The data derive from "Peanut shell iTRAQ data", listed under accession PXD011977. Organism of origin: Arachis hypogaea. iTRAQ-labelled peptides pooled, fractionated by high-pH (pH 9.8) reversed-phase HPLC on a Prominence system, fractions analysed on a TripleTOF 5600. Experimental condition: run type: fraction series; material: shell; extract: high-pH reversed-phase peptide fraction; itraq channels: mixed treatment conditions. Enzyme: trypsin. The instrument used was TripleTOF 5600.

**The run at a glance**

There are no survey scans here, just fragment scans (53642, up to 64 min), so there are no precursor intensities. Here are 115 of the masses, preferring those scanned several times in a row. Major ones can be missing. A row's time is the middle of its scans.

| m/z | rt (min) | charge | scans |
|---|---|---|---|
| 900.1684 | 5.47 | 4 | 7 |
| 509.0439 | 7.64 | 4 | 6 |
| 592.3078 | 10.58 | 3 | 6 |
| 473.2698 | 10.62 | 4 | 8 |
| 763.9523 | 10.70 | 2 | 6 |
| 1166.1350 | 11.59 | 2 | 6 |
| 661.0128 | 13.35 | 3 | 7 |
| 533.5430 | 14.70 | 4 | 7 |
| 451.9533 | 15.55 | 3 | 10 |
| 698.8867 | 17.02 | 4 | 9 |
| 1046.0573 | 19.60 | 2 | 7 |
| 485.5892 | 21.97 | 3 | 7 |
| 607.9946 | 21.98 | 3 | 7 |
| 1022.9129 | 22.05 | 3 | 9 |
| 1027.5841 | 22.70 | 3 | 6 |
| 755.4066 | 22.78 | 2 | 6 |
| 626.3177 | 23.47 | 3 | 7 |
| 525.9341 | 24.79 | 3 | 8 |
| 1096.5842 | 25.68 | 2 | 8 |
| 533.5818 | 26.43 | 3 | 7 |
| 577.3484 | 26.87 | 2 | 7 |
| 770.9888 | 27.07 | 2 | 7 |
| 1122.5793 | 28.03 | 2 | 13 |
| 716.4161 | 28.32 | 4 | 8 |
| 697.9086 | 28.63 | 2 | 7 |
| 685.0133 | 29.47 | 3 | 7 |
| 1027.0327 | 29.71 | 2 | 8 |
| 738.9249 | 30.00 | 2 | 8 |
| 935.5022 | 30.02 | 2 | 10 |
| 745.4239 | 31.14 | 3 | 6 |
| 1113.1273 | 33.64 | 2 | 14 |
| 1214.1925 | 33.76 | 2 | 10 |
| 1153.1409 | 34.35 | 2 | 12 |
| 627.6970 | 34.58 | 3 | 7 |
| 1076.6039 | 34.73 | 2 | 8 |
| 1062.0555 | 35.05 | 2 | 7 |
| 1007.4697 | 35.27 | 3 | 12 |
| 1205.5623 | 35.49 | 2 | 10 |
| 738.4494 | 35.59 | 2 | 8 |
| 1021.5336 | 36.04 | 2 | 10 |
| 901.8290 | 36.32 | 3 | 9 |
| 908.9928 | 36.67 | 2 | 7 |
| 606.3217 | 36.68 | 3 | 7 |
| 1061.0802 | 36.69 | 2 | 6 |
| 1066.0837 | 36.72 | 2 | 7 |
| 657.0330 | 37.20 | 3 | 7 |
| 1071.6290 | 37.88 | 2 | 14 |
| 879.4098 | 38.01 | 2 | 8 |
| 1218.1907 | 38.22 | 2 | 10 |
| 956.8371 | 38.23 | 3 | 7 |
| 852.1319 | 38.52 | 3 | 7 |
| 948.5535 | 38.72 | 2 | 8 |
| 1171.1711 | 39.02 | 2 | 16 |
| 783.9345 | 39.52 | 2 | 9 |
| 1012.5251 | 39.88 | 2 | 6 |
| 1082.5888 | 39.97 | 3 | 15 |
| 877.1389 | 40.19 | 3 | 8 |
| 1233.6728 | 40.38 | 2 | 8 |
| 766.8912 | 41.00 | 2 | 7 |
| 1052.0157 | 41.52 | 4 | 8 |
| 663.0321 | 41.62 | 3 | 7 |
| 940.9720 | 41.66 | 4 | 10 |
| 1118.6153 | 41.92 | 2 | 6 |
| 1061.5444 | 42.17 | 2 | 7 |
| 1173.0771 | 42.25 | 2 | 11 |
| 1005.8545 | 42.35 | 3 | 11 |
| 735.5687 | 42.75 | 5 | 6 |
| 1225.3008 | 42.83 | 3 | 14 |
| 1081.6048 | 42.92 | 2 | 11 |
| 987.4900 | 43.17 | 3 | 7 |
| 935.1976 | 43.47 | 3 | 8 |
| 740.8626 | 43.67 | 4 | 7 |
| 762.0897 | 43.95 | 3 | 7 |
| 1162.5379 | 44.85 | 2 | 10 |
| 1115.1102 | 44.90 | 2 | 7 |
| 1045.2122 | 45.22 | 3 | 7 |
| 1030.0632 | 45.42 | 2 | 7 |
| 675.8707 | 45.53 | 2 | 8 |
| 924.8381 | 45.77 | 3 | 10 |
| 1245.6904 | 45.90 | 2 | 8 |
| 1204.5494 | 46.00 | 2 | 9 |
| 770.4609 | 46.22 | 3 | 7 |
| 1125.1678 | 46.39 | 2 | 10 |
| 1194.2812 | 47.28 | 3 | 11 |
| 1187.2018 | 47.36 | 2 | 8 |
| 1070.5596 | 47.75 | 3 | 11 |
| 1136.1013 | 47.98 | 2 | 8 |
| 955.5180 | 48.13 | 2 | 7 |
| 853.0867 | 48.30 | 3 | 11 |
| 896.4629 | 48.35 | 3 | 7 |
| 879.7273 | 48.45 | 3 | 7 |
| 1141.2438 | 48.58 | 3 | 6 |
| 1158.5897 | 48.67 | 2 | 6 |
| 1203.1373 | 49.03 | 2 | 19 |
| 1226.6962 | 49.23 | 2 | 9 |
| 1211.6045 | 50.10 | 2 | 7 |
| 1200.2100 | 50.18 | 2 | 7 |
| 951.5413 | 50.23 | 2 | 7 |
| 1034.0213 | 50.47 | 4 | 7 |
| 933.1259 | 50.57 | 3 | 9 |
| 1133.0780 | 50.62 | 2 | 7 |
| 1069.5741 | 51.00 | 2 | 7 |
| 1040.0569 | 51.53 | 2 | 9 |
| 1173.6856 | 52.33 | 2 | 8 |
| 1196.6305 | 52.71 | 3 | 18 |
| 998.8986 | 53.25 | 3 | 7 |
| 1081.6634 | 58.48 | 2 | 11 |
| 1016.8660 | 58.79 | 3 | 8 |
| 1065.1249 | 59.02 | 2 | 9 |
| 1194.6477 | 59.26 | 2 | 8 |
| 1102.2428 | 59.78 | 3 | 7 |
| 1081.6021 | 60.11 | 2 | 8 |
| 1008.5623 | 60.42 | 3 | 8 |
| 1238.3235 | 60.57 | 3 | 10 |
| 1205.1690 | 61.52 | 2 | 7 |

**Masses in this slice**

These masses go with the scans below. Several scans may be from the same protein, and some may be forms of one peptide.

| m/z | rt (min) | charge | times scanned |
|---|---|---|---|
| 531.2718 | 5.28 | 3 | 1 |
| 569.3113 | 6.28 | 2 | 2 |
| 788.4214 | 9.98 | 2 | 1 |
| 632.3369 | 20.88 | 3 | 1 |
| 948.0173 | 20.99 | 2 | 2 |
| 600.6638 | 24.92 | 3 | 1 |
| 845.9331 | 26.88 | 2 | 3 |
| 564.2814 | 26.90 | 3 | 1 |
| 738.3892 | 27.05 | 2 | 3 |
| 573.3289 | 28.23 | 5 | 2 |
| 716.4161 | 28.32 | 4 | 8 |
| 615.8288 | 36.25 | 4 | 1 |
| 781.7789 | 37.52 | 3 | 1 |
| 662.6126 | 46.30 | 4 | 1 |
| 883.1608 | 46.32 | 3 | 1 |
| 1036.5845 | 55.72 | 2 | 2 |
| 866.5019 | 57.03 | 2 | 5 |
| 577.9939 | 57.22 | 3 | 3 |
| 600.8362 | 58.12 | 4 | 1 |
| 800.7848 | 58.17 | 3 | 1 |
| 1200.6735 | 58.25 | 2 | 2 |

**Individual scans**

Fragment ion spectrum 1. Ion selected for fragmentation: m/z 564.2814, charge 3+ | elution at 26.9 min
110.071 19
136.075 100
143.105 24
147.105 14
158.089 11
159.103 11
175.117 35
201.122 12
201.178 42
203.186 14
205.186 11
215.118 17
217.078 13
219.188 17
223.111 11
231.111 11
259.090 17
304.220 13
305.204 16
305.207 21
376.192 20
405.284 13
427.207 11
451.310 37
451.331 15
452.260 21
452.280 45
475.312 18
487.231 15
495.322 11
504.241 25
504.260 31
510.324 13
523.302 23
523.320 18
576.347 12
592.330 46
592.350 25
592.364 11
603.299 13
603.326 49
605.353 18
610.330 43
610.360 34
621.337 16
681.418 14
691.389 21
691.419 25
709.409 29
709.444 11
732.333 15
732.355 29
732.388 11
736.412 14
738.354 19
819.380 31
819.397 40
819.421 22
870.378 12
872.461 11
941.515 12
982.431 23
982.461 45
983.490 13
Suggested sequence: [iTRAQ8plex]-FASVYSEVQNSR - 99%
Source protein: Pyrophosphate--fructose 6-phosphate 1-phosphotransferase subunit beta (PFP-BETA, A0A445EL27)
Annotated peaks:
136.075: Y immonium
175.117: y1
376.192: y3
452.280: b1
487.231: y4-NH3
495.322: a2
504.260: y4
523.320: b2
592.330: b3-H2O
603.326: y5
610.360: b3
691.419: b4-H2O
709.409: b4
732.355: y6
819.397: y7
941.515: b6-H2O
982.461: y8

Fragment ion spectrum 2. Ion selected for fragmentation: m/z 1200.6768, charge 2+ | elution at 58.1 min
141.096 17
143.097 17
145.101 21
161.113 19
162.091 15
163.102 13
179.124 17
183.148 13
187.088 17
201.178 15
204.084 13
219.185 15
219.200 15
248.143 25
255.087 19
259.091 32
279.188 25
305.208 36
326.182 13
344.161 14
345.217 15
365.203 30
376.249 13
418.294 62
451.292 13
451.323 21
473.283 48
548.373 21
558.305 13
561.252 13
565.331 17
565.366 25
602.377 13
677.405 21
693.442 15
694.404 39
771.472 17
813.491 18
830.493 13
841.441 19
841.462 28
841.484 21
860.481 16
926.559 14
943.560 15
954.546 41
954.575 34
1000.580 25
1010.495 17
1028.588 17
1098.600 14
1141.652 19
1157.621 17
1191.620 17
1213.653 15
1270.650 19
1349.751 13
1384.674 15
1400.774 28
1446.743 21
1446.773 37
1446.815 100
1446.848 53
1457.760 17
Suggested sequence: [iTRAQ8plex]-LFEFLPHAIQEQLLLER - 99%
Source protein: Pyrophosphate--fructose 6-phosphate 1-phosphotransferase subunit beta (PFP-BETA, A0A445EL27)
Annotated peaks:
418.294: b1
565.366: b2
694.404: b3
771.472: y6
841.484: b4
926.559: a5
954.546: b5
1028.588: y8
1141.652: y9
1349.751: y11
1446.815: y12

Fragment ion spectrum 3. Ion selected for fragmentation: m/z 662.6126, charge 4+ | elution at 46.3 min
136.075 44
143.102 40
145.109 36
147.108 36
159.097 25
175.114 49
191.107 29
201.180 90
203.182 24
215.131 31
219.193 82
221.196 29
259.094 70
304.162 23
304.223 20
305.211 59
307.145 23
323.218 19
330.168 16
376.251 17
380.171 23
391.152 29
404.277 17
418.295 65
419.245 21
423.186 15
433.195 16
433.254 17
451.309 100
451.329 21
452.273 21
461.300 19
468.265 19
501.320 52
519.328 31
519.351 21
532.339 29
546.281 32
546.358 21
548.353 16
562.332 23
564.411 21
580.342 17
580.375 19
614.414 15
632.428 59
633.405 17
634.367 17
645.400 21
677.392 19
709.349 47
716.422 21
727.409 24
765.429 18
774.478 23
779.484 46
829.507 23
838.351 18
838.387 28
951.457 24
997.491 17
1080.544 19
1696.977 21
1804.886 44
Suggested sequence: [iTRAQ8plex]-ITLFLK[iTRAQ8plex]EDQLEYLEER - 99%
Source protein: a variant or close relative of Histidine kinase/HSP90-like ATPase domain-containing protein (Ahy_A07g031110, A0A445C2X2)
Annotated peaks:
136.075: Y immonium
304.162: y2
305.211: whole tag
418.295: b1
519.351: b2
546.281: y4
614.414: b3-H2O
632.428: b3
709.349: y5
779.484: b4
838.387: y6
1696.977: b9

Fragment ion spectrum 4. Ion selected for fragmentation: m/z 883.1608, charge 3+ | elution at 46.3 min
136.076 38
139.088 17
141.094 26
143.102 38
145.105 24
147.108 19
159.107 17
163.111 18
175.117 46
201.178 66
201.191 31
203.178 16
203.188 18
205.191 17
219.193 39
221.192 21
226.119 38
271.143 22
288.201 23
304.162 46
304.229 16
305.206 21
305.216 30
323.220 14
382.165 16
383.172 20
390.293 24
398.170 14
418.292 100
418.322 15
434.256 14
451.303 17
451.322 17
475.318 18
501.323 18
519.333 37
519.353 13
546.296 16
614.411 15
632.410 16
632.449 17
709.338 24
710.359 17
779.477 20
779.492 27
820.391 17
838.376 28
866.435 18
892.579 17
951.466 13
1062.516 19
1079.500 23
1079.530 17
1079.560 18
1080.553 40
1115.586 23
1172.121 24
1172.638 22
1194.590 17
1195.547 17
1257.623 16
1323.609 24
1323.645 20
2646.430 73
The same neutral mass as scan 3, at another charge and at about the same time. The peaks in common include that scan's b1, b2, b4, y2, y5 and y6.
Suggested sequence: [iTRAQ8plex]-ITLFLK[iTRAQ8plex]EDQLEYLEER - 99%
Source protein: a variant or close relative of Histidine kinase/HSP90-like ATPase domain-containing protein (Ahy_A07g031110, A0A445C2X2)
Annotated peaks:
136.076: Y immonium
175.117: y1
304.162: y2
390.293: a1
418.292: b1
501.323: b2-H2O
519.353: b2
546.296: y4
614.411: b3-H2O
709.338: y5
779.492: b4
820.391: y6-H2O
838.376: y6
892.579: b5
951.466: y7
1062.516: y8-NH3
1079.530: y8
1115.586: y15++
1172.638: b14++
1323.609: y10

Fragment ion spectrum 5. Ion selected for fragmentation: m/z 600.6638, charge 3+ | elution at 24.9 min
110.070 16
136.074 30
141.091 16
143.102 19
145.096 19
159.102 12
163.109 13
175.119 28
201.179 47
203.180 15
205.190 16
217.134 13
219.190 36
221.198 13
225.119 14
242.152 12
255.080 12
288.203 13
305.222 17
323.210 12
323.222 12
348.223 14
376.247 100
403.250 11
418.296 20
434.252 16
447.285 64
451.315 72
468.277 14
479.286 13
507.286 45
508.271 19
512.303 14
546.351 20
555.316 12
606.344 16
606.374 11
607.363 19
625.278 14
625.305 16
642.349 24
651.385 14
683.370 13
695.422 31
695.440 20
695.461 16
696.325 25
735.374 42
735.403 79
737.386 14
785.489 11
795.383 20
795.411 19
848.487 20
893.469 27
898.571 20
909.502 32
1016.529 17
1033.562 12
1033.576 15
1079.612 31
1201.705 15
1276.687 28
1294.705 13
Suggested sequence: [iTRAQ8plex]-AMVELEGAPFK[iTRAQ8plex] - 95%
Source protein: Pyrophosphate--fructose 6-phosphate 1-phosphotransferase subunit beta (PFP-BETA, A0A445EL27)
Annotated peaks:
348.223: y3++
376.247: b1
451.315: y1
479.286: a2
507.286: b2
695.440: y3
735.403: b4
848.487: b5
1016.529: b7-H2O
1276.687: y9-NH3
Likely also present: [iTRAQ8plex]-EHAPVALGASGAAAVVAESYAR, charge 4, m/z 601.06; its peaks: y1 175.119, b3 642.349, y6 696.325, b6 909.502, b8 1079.612, b11 1294.705

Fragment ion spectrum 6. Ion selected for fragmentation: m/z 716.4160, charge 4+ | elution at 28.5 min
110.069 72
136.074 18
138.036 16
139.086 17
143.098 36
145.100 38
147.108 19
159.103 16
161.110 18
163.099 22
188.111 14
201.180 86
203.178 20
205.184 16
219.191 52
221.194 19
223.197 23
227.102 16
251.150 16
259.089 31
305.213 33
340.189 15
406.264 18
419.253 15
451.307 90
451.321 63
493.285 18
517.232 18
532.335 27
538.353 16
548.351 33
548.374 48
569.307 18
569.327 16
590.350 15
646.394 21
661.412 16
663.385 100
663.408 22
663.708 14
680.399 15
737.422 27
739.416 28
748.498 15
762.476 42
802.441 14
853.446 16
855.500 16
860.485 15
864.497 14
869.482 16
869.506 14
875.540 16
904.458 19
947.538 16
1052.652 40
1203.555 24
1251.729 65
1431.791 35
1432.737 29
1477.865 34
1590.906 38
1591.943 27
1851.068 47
Suggested sequence: [iTRAQ8plex]-SK[iTRAQ8plex]LDAQPELFIHIVPDK[iTRAQ8plex] - 98%
Source protein: Histidine kinase/HSP90-like ATPase domain-containing protein (Ahy_A07g031110, A0A445C2X2)
Annotated peaks:
110.069: H immonium
305.213: whole tag
340.189: internal PEL
451.321: y1
663.385: b12+++
663.408: y3
680.399: y15+++
739.416: b8++
762.476: y4
860.485: b10-H2O++
869.506: b10++
875.540: y5
1052.652: b4
1251.729: b6
1477.865: b8
1590.906: b9
1851.068: b11

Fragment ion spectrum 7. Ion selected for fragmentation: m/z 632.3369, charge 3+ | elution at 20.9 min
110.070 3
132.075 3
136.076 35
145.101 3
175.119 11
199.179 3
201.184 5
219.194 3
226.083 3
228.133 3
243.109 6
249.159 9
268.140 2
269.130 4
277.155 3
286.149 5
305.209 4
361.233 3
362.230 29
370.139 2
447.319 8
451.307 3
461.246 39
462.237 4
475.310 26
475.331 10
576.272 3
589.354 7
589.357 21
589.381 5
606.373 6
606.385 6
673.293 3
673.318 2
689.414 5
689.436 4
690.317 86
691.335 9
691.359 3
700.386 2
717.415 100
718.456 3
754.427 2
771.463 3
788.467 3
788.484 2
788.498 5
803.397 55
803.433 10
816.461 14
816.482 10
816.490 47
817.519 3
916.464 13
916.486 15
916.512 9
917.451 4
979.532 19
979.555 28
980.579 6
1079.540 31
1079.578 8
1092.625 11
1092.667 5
Suggested sequence: [iTRAQ8plex]-GINQVYIIGGDGTQR - 99%
Source protein: ATP-dependent 6-phosphofructokinase (PFK, A0A445D399)
Annotated peaks:
136.076: Y immonium
175.119: y1
228.133: internal IN
243.109: internal NQ
249.159: internal YI-CO
277.155: internal YI
286.149: y2-NH3
305.209: whole tag
362.230: b1
447.319: a2
461.246: y4
475.310: b2
576.272: y5
589.357: b3
673.293: y7-NH3
690.317: y7
700.386: b4-NH3
717.415: b4
803.397: y8
816.490: b5
916.486: y9
979.555: b6
1079.540: y10
1092.625: b7

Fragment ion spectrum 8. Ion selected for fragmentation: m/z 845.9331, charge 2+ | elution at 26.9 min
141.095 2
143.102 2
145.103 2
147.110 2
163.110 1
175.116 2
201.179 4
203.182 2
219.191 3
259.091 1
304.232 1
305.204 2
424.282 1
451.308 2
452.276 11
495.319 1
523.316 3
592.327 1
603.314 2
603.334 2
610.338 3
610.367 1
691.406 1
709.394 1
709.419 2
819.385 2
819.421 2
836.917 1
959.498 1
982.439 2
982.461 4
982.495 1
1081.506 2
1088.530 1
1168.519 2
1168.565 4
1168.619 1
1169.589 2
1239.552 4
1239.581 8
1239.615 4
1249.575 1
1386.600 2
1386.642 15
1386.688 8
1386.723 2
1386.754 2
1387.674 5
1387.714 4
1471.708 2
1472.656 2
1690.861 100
The same neutral mass as scan 1, at another charge and at about the same time. Shared peaks include that scan's b1, b2, b4, y1, y5, y7 and y8.
Suggested sequence: [iTRAQ8plex]-FASVYSEVQNSR - 99%
Source protein: Pyrophosphate--fructose 6-phosphate 1-phosphotransferase subunit beta (PFP-BETA, A0A445EL27)
Annotated peaks:
175.116: y1
424.282: a1
452.276: b1
495.319: a2
523.316: b2
592.327: b3-H2O
603.314: y5
610.338: b3
691.406: b4-H2O
709.419: b4
819.385: y7
836.917: parent-H2O++
959.498: b6
982.461: y8
1081.506: y9
1088.530: b7
1168.565: y10
1169.589: b8-H2O
1239.581: y11
1690.861: parent

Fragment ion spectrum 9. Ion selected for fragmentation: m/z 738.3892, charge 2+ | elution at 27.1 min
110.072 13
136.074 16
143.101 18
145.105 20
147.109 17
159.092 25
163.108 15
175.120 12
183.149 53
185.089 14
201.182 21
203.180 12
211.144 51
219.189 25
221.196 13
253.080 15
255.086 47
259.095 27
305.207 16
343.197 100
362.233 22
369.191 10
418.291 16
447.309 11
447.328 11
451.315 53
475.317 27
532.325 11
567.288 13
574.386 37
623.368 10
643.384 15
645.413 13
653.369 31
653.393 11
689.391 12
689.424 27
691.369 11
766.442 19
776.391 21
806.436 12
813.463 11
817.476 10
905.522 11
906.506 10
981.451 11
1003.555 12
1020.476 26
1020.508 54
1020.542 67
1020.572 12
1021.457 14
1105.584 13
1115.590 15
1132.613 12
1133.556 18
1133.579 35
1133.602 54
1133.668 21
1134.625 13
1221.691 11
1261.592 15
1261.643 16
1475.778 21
Suggested sequence: [iTRAQ8plex]-GIVDSEDLPLN - 99%
Source protein: Histidine kinase/HSP90-like ATPase domain-containing protein (Ahy_A07g031110, A0A445C2X2)
Annotated peaks:
343.197: y3
362.233: b1
447.328: a2
475.317: b2
574.386: b3
1020.508: b7
1115.590: b8-H2O
1133.602: b8

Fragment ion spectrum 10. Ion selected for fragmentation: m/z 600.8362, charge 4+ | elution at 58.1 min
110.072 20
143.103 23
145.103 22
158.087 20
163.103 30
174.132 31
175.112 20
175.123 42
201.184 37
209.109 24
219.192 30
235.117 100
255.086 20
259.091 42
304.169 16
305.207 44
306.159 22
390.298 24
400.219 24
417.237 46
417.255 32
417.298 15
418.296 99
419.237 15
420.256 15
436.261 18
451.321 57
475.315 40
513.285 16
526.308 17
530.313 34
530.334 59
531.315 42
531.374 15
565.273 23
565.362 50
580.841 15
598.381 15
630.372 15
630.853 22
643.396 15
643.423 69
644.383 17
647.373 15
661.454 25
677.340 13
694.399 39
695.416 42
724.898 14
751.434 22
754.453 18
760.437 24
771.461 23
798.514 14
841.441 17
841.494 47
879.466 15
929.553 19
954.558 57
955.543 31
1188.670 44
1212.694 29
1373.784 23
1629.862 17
The same neutral mass as scan 2, at another charge and at about the same time. Shared peaks include that scan's b1, b2, b3, b5 and y6.
Suggested sequence: [iTRAQ8plex]-LFEFLPHAIQEQLLLER - 99%
Source protein: Pyrophosphate--fructose 6-phosphate 1-phosphotransferase subunit beta (PFP-BETA, A0A445EL27)
Annotated peaks:
110.072: H immonium
390.298: a1
400.219: y3-NH3
418.296: b1
419.237: internal LPHA
530.334: y4
565.362: b2
643.423: y5
694.399: b3
754.453: y6-NH3
771.461: y6
879.466: b12++
954.558: b5
1188.670: b7
1212.694: y10

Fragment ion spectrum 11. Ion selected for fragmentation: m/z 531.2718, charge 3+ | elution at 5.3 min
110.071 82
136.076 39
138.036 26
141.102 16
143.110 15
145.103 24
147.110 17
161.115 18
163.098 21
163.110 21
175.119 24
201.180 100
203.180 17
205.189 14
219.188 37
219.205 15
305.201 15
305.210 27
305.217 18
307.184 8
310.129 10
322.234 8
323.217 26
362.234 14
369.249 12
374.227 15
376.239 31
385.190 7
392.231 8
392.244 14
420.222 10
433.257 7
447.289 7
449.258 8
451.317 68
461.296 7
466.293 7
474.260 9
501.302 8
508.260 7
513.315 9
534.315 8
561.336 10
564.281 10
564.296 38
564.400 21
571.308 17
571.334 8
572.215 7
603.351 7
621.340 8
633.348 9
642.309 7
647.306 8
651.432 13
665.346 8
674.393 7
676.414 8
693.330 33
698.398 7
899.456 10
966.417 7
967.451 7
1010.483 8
Suggested sequence: [iTRAQ8plex]-SGDEM[Oxidation]TSLK[iTRAQ8plex] - 99%
Source protein: Histidine kinase/HSP90-like ATPase domain-containing protein (Ahy_A07g031110, A0A445C2X2)
Annotated peaks:
305.210: whole tag
392.244: b1
451.317: y1
564.296: b3
564.400: y2
651.432: y3
693.330: b4

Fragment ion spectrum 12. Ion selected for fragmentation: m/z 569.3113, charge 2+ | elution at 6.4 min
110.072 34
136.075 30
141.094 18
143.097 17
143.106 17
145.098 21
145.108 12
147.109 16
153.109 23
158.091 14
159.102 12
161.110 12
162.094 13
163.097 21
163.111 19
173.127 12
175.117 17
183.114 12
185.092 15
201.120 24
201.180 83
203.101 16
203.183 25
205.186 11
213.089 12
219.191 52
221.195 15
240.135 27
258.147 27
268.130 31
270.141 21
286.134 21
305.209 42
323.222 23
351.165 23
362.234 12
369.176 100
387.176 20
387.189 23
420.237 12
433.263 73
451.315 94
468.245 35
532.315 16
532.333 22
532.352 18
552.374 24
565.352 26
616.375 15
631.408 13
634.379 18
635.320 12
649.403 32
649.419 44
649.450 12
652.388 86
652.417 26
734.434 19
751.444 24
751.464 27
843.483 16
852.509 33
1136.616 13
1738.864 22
Suggested sequence: [Acetyl]-GSVTVSNK[iTRAQ8plex] - 99%
Source protein: ATP-dependent 6-phosphofructokinase (PFK, A0A445D399)
Annotated peaks:
258.147: a3
268.130: b3-H2O
286.134: b3
305.209: whole tag
369.176: b4-H2O
387.189: b4
451.315: y1
468.245: b5-H2O
565.352: y2
634.379: y3-H2O
652.388: y3
734.434: y4-NH3
751.464: y4
852.509: y5

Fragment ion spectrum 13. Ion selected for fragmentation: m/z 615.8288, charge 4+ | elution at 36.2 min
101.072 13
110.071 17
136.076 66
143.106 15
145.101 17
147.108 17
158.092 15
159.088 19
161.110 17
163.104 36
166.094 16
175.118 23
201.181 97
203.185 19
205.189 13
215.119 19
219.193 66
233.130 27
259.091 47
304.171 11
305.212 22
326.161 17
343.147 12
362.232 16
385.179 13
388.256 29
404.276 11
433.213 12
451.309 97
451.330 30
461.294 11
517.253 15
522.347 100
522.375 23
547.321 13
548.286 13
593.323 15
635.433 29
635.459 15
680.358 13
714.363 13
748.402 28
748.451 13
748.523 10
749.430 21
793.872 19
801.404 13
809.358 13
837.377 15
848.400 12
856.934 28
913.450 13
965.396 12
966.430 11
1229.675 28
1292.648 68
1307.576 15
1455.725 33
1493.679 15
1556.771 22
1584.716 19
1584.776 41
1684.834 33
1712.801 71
Suggested sequence: [iTRAQ8plex]-TLNDMRQEYEQLIAK[iTRAQ8plex] - 99%
Source protein: Keratin, type I cytoskeletal 9 (KRT9, P35527, Homo sapiens) (or a close relative), a common contaminant
Annotated peaks:
136.076: Y immonium
305.212: whole tag
451.309: y1
522.347: y2
635.433: y3
748.402: b4
748.523: y4
848.400: b11-NH3++
913.450: b12++
1292.648: b8
1455.725: b9
1584.776: b10
1712.801: b11

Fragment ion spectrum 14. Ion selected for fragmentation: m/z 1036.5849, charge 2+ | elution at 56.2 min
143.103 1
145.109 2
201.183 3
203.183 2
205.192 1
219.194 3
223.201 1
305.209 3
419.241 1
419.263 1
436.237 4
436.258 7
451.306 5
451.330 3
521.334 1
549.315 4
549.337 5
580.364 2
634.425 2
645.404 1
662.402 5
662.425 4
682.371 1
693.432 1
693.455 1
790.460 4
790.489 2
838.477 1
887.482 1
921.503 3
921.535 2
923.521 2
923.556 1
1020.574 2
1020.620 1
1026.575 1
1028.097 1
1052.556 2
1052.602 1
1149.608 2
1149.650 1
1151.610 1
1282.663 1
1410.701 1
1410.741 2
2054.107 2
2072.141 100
Suggested sequence: [iTRAQ8plex]-MLIQMVETELEK[iTRAQ8plex] - 99%
Source protein: Pyrophosphate--fructose 6-phosphate 1-phosphotransferase subunit beta (PFP-BETA, A0A445EL27)
Annotated peaks:
436.258: b1
521.334: a2
549.337: b2
580.364: y2
634.425: a3
662.425: b3
693.455: y3
790.489: b4
921.535: b5
923.521: y5
1020.574: b6
1052.602: y6
1149.650: b7
1282.663: y8
1410.741: y9

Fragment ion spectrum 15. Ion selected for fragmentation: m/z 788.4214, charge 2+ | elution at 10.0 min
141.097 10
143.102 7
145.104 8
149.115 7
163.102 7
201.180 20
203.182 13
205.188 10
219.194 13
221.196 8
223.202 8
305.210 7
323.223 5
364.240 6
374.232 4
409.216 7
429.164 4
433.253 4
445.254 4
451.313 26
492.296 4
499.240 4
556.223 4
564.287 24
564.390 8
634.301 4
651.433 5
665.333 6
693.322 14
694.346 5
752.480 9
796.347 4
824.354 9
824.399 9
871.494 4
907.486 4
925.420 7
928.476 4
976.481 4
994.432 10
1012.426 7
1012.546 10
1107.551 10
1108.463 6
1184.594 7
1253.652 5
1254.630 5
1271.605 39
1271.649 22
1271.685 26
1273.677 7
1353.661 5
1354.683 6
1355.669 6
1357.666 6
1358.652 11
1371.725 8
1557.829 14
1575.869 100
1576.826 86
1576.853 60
Relative to scan 11, this peptide measures about 15.97 Da lighter. Recurring here: scan 11's b3, b4, y1, y2 and y3.
Suggested sequence: [iTRAQ8plex]-SGDEMTSLK[iTRAQ8plex] - 90%
Source protein: Histidine kinase/HSP90-like ATPase domain-containing protein (Ahy_A07g031110, A0A445C2X2)
Annotated peaks:
305.210: whole tag
364.240: a1
433.253: y5-H2O++
451.313: y1
564.287: b3
564.390: y2
651.433: y3
665.333: a4
693.322: b4
752.480: y4
824.354: b5
925.420: b6
994.432: b7-H2O
1012.426: b7
1012.546: y6
1107.551: b8-H2O
1184.594: y8

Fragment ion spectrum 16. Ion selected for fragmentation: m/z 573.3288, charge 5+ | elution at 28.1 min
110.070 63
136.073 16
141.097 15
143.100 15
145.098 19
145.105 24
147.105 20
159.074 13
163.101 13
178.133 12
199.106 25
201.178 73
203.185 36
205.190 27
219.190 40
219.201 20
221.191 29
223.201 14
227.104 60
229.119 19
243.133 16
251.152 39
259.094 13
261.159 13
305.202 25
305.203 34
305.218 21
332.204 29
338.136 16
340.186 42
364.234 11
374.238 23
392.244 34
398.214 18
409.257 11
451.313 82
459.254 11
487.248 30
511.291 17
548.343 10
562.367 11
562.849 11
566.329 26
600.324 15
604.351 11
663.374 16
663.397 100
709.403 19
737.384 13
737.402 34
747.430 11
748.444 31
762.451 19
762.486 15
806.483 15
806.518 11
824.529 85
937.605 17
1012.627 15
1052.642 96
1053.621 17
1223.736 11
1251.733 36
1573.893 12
Same neutral mass as scan 6, in a different charge state and at about the same time. Recurring here: that scan's b4, b6, y1 and y3.
Suggested sequence: [iTRAQ8plex]-SK[iTRAQ8plex]LDAQPELFIHIVPDK[iTRAQ8plex] - 99%
Source protein: Histidine kinase/HSP90-like ATPase domain-containing protein (Ahy_A07g031110, A0A445C2X2)
Annotated peaks:
110.070: H immonium
332.204: y3++
340.186: internal PEL
364.234: internal IHI
392.244: b1
451.313: y1
548.343: y2-H2O
604.351: y13+++
663.397: y3
737.402: internal PELFIH
762.451: y4
806.483: y11++
806.518: b2-H2O
824.529: b2
1012.627: y6
1052.642: b4
1251.733: b6
1573.893: b9-NH3

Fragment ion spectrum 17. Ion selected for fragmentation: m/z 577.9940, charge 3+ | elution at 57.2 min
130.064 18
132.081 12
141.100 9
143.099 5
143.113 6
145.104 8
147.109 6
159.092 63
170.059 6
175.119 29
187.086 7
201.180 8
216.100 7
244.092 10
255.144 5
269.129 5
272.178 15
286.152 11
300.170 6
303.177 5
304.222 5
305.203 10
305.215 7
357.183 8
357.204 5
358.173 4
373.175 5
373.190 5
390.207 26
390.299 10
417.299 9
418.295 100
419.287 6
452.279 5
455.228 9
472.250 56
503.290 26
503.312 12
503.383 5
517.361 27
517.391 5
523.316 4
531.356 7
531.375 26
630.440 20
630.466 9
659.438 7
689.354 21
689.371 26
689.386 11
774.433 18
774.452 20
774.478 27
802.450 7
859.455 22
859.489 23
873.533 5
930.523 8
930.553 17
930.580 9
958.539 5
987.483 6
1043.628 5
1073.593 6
Suggested sequence: [iTRAQ8plex]-LLQDVGLWISQR - 99%
Source protein: a variant or close relative of ATP-dependent 6-phosphofructokinase (PFK, A0A445D399)
Annotated peaks:
159.092: W immonium
175.119: y1
244.092: internal QD
286.152: y2-NH3
300.170: internal LW
303.177: y2
373.190: y3-NH3
390.207: y3
390.299: a1
418.295: b1
503.290: y4
503.383: a2
531.375: b2
659.438: b3
689.371: y5
774.478: b4
802.450: y6
859.489: y7
873.533: b5
930.553: b6
958.539: y8
1043.628: b7
1073.593: y9

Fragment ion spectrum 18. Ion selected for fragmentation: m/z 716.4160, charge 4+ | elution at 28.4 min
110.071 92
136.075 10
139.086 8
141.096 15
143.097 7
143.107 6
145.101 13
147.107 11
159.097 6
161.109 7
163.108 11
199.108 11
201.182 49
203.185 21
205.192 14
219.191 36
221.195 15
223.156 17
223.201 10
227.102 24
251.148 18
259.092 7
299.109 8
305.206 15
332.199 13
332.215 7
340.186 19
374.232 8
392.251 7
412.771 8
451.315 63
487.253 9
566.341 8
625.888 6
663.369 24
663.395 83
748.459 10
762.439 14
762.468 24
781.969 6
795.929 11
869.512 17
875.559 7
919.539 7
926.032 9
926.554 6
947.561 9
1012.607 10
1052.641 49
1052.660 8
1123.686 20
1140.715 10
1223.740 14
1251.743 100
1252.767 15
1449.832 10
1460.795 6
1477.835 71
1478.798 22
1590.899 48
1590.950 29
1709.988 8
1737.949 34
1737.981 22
The same precursor as scan 6 and at about the same time. Shared peaks include that scan's b4, b6, b8, b10++, y1, y3, y4 and y5.
Suggested sequence: [iTRAQ8plex]-SK[iTRAQ8plex]LDAQPELFIHIVPDK[iTRAQ8plex] - 99%
Source protein: Histidine kinase/HSP90-like ATPase domain-containing protein (Ahy_A07g031110, A0A445C2X2)
Annotated peaks:
110.071: H immonium
199.108: internal PE-CO
223.156: internal IH-CO
227.102: internal PE
251.148: internal IH
332.199: y3++
340.186: internal PEL
392.251: b1
412.771: b2++
451.315: y1
487.253: internal PELF
566.341: y2
663.369: b12+++
663.395: y3
762.468: y4
869.512: b10++
875.559: y5
926.032: b11++
1012.607: y6
1052.660: b4
1123.686: b5
1251.743: b6
1460.795: b8-NH3
1477.835: b8
1590.950: b9
1709.988: a10
1737.981: b10

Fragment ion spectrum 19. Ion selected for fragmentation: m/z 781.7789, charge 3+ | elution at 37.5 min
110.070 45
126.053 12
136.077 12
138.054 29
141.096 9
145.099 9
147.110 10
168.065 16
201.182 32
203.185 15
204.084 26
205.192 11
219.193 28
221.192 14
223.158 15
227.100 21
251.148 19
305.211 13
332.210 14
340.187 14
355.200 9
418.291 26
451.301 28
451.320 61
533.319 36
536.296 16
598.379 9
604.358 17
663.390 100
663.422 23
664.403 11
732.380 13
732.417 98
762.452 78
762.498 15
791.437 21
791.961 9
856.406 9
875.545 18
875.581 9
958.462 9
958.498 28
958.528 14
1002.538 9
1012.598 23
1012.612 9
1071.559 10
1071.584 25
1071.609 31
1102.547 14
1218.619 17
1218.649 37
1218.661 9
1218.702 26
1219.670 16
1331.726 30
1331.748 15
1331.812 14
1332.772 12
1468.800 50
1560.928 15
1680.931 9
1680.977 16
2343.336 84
Relative to scan 16, the neutral mass is about 519.29 Da lighter. Shared peaks include scan 16's y1, y3, y4 and y6.
Suggested sequence: [iTRAQ8plex]-LDAQPELFIHIVPDK[iTRAQ8plex] - 99%
Source protein: Histidine kinase/HSP90-like ATPase domain-containing protein (Ahy_A07g031110, A0A445C2X2)
Annotated peaks:
110.070: H immonium
227.100: internal PE
251.148: internal IH
305.211: whole tag
340.187: internal PEL
418.291: b1
451.320: y1
533.319: b2
604.358: b3
663.390: y3
732.417: b4
762.452: y4
791.437: b11++
875.545: y5
958.528: b6
1012.612: y6
1071.609: b7
1218.661: b8
1331.748: b9
1468.800: b10
1680.977: b12
2343.336: parent

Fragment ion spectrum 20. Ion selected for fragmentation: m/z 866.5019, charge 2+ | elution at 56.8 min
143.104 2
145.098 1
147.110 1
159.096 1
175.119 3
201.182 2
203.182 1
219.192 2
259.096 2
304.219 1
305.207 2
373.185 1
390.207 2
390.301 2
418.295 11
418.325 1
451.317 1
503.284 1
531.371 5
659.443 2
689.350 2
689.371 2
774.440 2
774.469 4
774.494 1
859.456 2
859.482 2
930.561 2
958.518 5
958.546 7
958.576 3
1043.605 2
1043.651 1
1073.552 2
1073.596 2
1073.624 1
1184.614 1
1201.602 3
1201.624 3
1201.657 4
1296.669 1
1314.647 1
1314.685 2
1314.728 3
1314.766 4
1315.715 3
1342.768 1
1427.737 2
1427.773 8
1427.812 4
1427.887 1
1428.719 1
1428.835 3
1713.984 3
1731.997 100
The same neutral mass as scan 17, in a different charge state and at about the same time. Shared peaks include that scan's b6, b7, y1, y3, y4, y5, y7 and y8.
Suggested sequence: [iTRAQ8plex]-LLQDVGLWISQR - 99%
Source protein: a variant or close relative of ATP-dependent 6-phosphofructokinase (PFK, A0A445D399)
Annotated peaks:
175.119: y1
373.185: y3-NH3
390.207: y3
390.301: a1
418.295: b1
503.284: y4
531.371: b2
659.443: b3
689.371: y5
774.469: b4
859.482: y7
930.561: b6
958.546: y8
1043.651: b7
1184.614: y10-NH3
1201.624: y10
1314.728: y11
1731.997: parent

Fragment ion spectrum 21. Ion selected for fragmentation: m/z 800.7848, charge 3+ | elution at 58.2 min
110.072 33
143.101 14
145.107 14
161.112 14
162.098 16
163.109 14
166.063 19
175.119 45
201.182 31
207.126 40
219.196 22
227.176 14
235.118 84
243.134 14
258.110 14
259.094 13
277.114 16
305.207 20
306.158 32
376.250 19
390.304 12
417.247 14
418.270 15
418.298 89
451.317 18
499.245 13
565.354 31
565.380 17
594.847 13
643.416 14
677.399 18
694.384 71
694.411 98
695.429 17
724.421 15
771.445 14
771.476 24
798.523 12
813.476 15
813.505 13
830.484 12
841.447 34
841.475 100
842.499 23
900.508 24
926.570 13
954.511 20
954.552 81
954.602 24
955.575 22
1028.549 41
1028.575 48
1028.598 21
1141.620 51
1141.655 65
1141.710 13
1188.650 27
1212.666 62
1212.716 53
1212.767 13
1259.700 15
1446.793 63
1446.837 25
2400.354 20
The same neutral mass as scan 2, at another charge and at about the same time. Recurring here: that scan's b2, b3, b4, b5, y6, y8, y9 and y12.
Suggested sequence: [iTRAQ8plex]-LFEFLPHAIQEQLLLER - 99%
Source protein: Pyrophosphate--fructose 6-phosphate 1-phosphotransferase subunit beta (PFP-BETA, A0A445EL27)
Annotated peaks:
110.072: H immonium
175.119: y1
207.126: internal PH-CO
227.176: internal LL
235.118: internal PH
243.134: internal LE
258.110: internal QE
306.158: internal PHA
390.304: a1
417.247: y3
418.298: b1
565.354: b2
594.847: b7++
643.416: y5
694.411: b3
771.445: y13-H2O++
771.476: y6
813.476: a4
841.475: b4
900.508: y7
926.570: a5
954.552: b5
1028.575: y8
1141.655: y9
1188.650: b7
1212.716: y10
1259.700: b8
1446.793: y12
2400.354: parent

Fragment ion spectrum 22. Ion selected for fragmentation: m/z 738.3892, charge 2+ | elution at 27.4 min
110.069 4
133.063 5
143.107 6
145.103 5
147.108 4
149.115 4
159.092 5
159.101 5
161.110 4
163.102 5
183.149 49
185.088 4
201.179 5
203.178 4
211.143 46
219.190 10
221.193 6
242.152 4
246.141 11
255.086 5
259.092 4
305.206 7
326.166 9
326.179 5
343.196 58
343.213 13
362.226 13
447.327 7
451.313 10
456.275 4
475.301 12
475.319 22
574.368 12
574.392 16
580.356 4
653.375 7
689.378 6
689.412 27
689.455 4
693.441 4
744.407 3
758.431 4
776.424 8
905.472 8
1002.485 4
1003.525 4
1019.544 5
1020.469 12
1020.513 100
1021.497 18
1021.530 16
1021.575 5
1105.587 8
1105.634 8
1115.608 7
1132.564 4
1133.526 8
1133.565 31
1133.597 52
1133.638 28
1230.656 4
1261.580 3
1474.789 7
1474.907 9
The same precursor as scan 9 and at about the same time. The peaks in common include scan 9's b2, b3, b7, b8 and y3.
Suggested sequence: [iTRAQ8plex]-GIVDSEDLPLN - 99%
Source protein: Histidine kinase/HSP90-like ATPase domain-containing protein (Ahy_A07g031110, A0A445C2X2)
Annotated peaks:
133.063: y1
183.149: internal LP-CO
211.143: internal LP
246.141: y2
326.166: y3-NH3
343.196: y3
447.327: a2
456.275: y4
475.319: b2
574.392: b3
689.412: b4
758.431: b5-H2O
905.472: b6
1002.485: b7-H2O
1020.513: b7
1115.608: b8-H2O
1133.597: b8
1230.656: b9

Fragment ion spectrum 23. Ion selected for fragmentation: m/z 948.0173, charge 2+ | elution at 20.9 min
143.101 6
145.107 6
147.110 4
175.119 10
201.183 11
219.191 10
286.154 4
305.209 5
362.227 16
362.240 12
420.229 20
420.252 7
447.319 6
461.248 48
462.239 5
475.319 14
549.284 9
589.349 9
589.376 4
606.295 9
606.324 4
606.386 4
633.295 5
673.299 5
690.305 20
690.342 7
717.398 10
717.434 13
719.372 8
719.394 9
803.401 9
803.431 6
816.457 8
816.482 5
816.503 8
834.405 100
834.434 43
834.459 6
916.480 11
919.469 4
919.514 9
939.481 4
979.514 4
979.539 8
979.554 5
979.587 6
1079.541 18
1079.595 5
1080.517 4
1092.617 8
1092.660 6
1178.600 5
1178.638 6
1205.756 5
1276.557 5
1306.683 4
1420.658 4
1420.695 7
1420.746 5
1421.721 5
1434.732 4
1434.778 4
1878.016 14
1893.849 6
The same neutral mass as scan 7, in a different charge state and at about the same time. Shared peaks include that scan's b6, b7, y1, y4, y7, y8, y9 and y10.
Suggested sequence: [iTRAQ8plex]-GINQVYIIGGDGTQR - 99%
Source protein: ATP-dependent 6-phosphofructokinase (PFK, A0A445D399)
Annotated peaks:
175.119: y1
286.154: y2-NH3
305.209: whole tag
362.240: b1
447.319: a2
461.248: y4
475.319: b2
589.349: b3
633.295: y6
673.299: y7-NH3
690.305: y7
803.401: y8
816.482: b5
916.480: y9
979.554: b6
1079.541: y10
1092.617: b7
1178.600: y11
1306.683: y12
1420.695: y13
1434.778: b11

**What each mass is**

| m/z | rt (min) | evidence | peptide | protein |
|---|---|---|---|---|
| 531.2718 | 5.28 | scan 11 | [iTRAQ8plex]-SGDEM[Oxidation]TSLK[iTRAQ8plex] | Histidine kinase/HSP90-like ATPase domain-containing protein (A0A445C2X2) |
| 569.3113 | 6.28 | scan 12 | [Acetyl]-GSVTVSNK[iTRAQ8plex] | PFK |
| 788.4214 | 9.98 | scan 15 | [iTRAQ8plex]-SGDEMTSLK[iTRAQ8plex] | Histidine kinase/HSP90-like ATPase domain-containing protein (A0A445C2X2) |
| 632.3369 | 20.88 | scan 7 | [iTRAQ8plex]-GINQVYIIGGDGTQR | PFK |
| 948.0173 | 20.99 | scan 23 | [iTRAQ8plex]-GINQVYIIGGDGTQR | PFK |
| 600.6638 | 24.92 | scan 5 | [iTRAQ8plex]-AMVELEGAPFK[iTRAQ8plex] | PFP-BETA |
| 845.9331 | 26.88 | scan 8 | [iTRAQ8plex]-FASVYSEVQNSR | PFP-BETA |
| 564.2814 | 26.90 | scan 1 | [iTRAQ8plex]-FASVYSEVQNSR | PFP-BETA |
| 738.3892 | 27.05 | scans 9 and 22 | [iTRAQ8plex]-GIVDSEDLPLN | Histidine kinase/HSP90-like ATPase domain-containing protein (A0A445C2X2) |
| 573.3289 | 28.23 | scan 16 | [iTRAQ8plex]-SK[iTRAQ8plex]LDAQPELFIHIVPDK[iTRAQ8plex] | Histidine kinase/HSP90-like ATPase domain-containing protein (A0A445C2X2) |
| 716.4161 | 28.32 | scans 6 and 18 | [iTRAQ8plex]-SK[iTRAQ8plex]LDAQPELFIHIVPDK[iTRAQ8plex] | Histidine kinase/HSP90-like ATPase domain-containing protein (A0A445C2X2) |
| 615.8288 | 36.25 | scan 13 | [iTRAQ8plex]-TLNDMRQEYEQLIAK[iTRAQ8plex] | KRT9 of Homo sapiens (or a close relative), a contaminant |
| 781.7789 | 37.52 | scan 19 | [iTRAQ8plex]-LDAQPELFIHIVPDK[iTRAQ8plex] | Histidine kinase/HSP90-like ATPase domain-containing protein (A0A445C2X2) |
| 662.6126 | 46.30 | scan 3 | [iTRAQ8plex]-ITLFLK[iTRAQ8plex]EDQLEYLEER | a variant or close relative of Histidine kinase/HSP90-like ATPase domain-containing protein (A0A445C2X2) |
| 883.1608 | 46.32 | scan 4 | [iTRAQ8plex]-ITLFLK[iTRAQ8plex]EDQLEYLEER | a variant or close relative of Histidine kinase/HSP90-like ATPase domain-containing protein (A0A445C2X2) |
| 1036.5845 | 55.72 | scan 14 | [iTRAQ8plex]-MLIQMVETELEK[iTRAQ8plex] | PFP-BETA |
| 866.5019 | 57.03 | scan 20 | [iTRAQ8plex]-LLQDVGLWISQR | a variant or close relative of PFK |
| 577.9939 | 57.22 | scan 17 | [iTRAQ8plex]-LLQDVGLWISQR | a variant or close relative of PFK |
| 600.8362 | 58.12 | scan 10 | [iTRAQ8plex]-LFEFLPHAIQEQLLLER | PFP-BETA |
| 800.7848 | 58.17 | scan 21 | [iTRAQ8plex]-LFEFLPHAIQEQLLLER | PFP-BETA |
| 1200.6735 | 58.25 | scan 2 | [iTRAQ8plex]-LFEFLPHAIQEQLLLER | PFP-BETA |

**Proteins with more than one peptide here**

- Scans 1, 2, 5, 8, 10, 14 and 21: 4 peptides of Pyrophosphate--fructose 6-phosphate 1-phosphotransferase subunit beta (PFP-BETA, A0A445EL27). These scans cover residues 25-36, 378-394, 410-421 and 515-525 of its 568 residues.
- Scans 3, 4, 6, 9, 11, 15, 16, 18, 19 and 22: 5 peptides of Histidine kinase/HSP90-like ATPase domain-containing protein (Ahy_A07g031110, A0A445C2X2) or of its close relatives.
- Scans 7, 12, 17, 20 and 23: 3 peptides of ATP-dependent 6-phosphofructokinase (PFK, A0A445D399) or of its close relatives.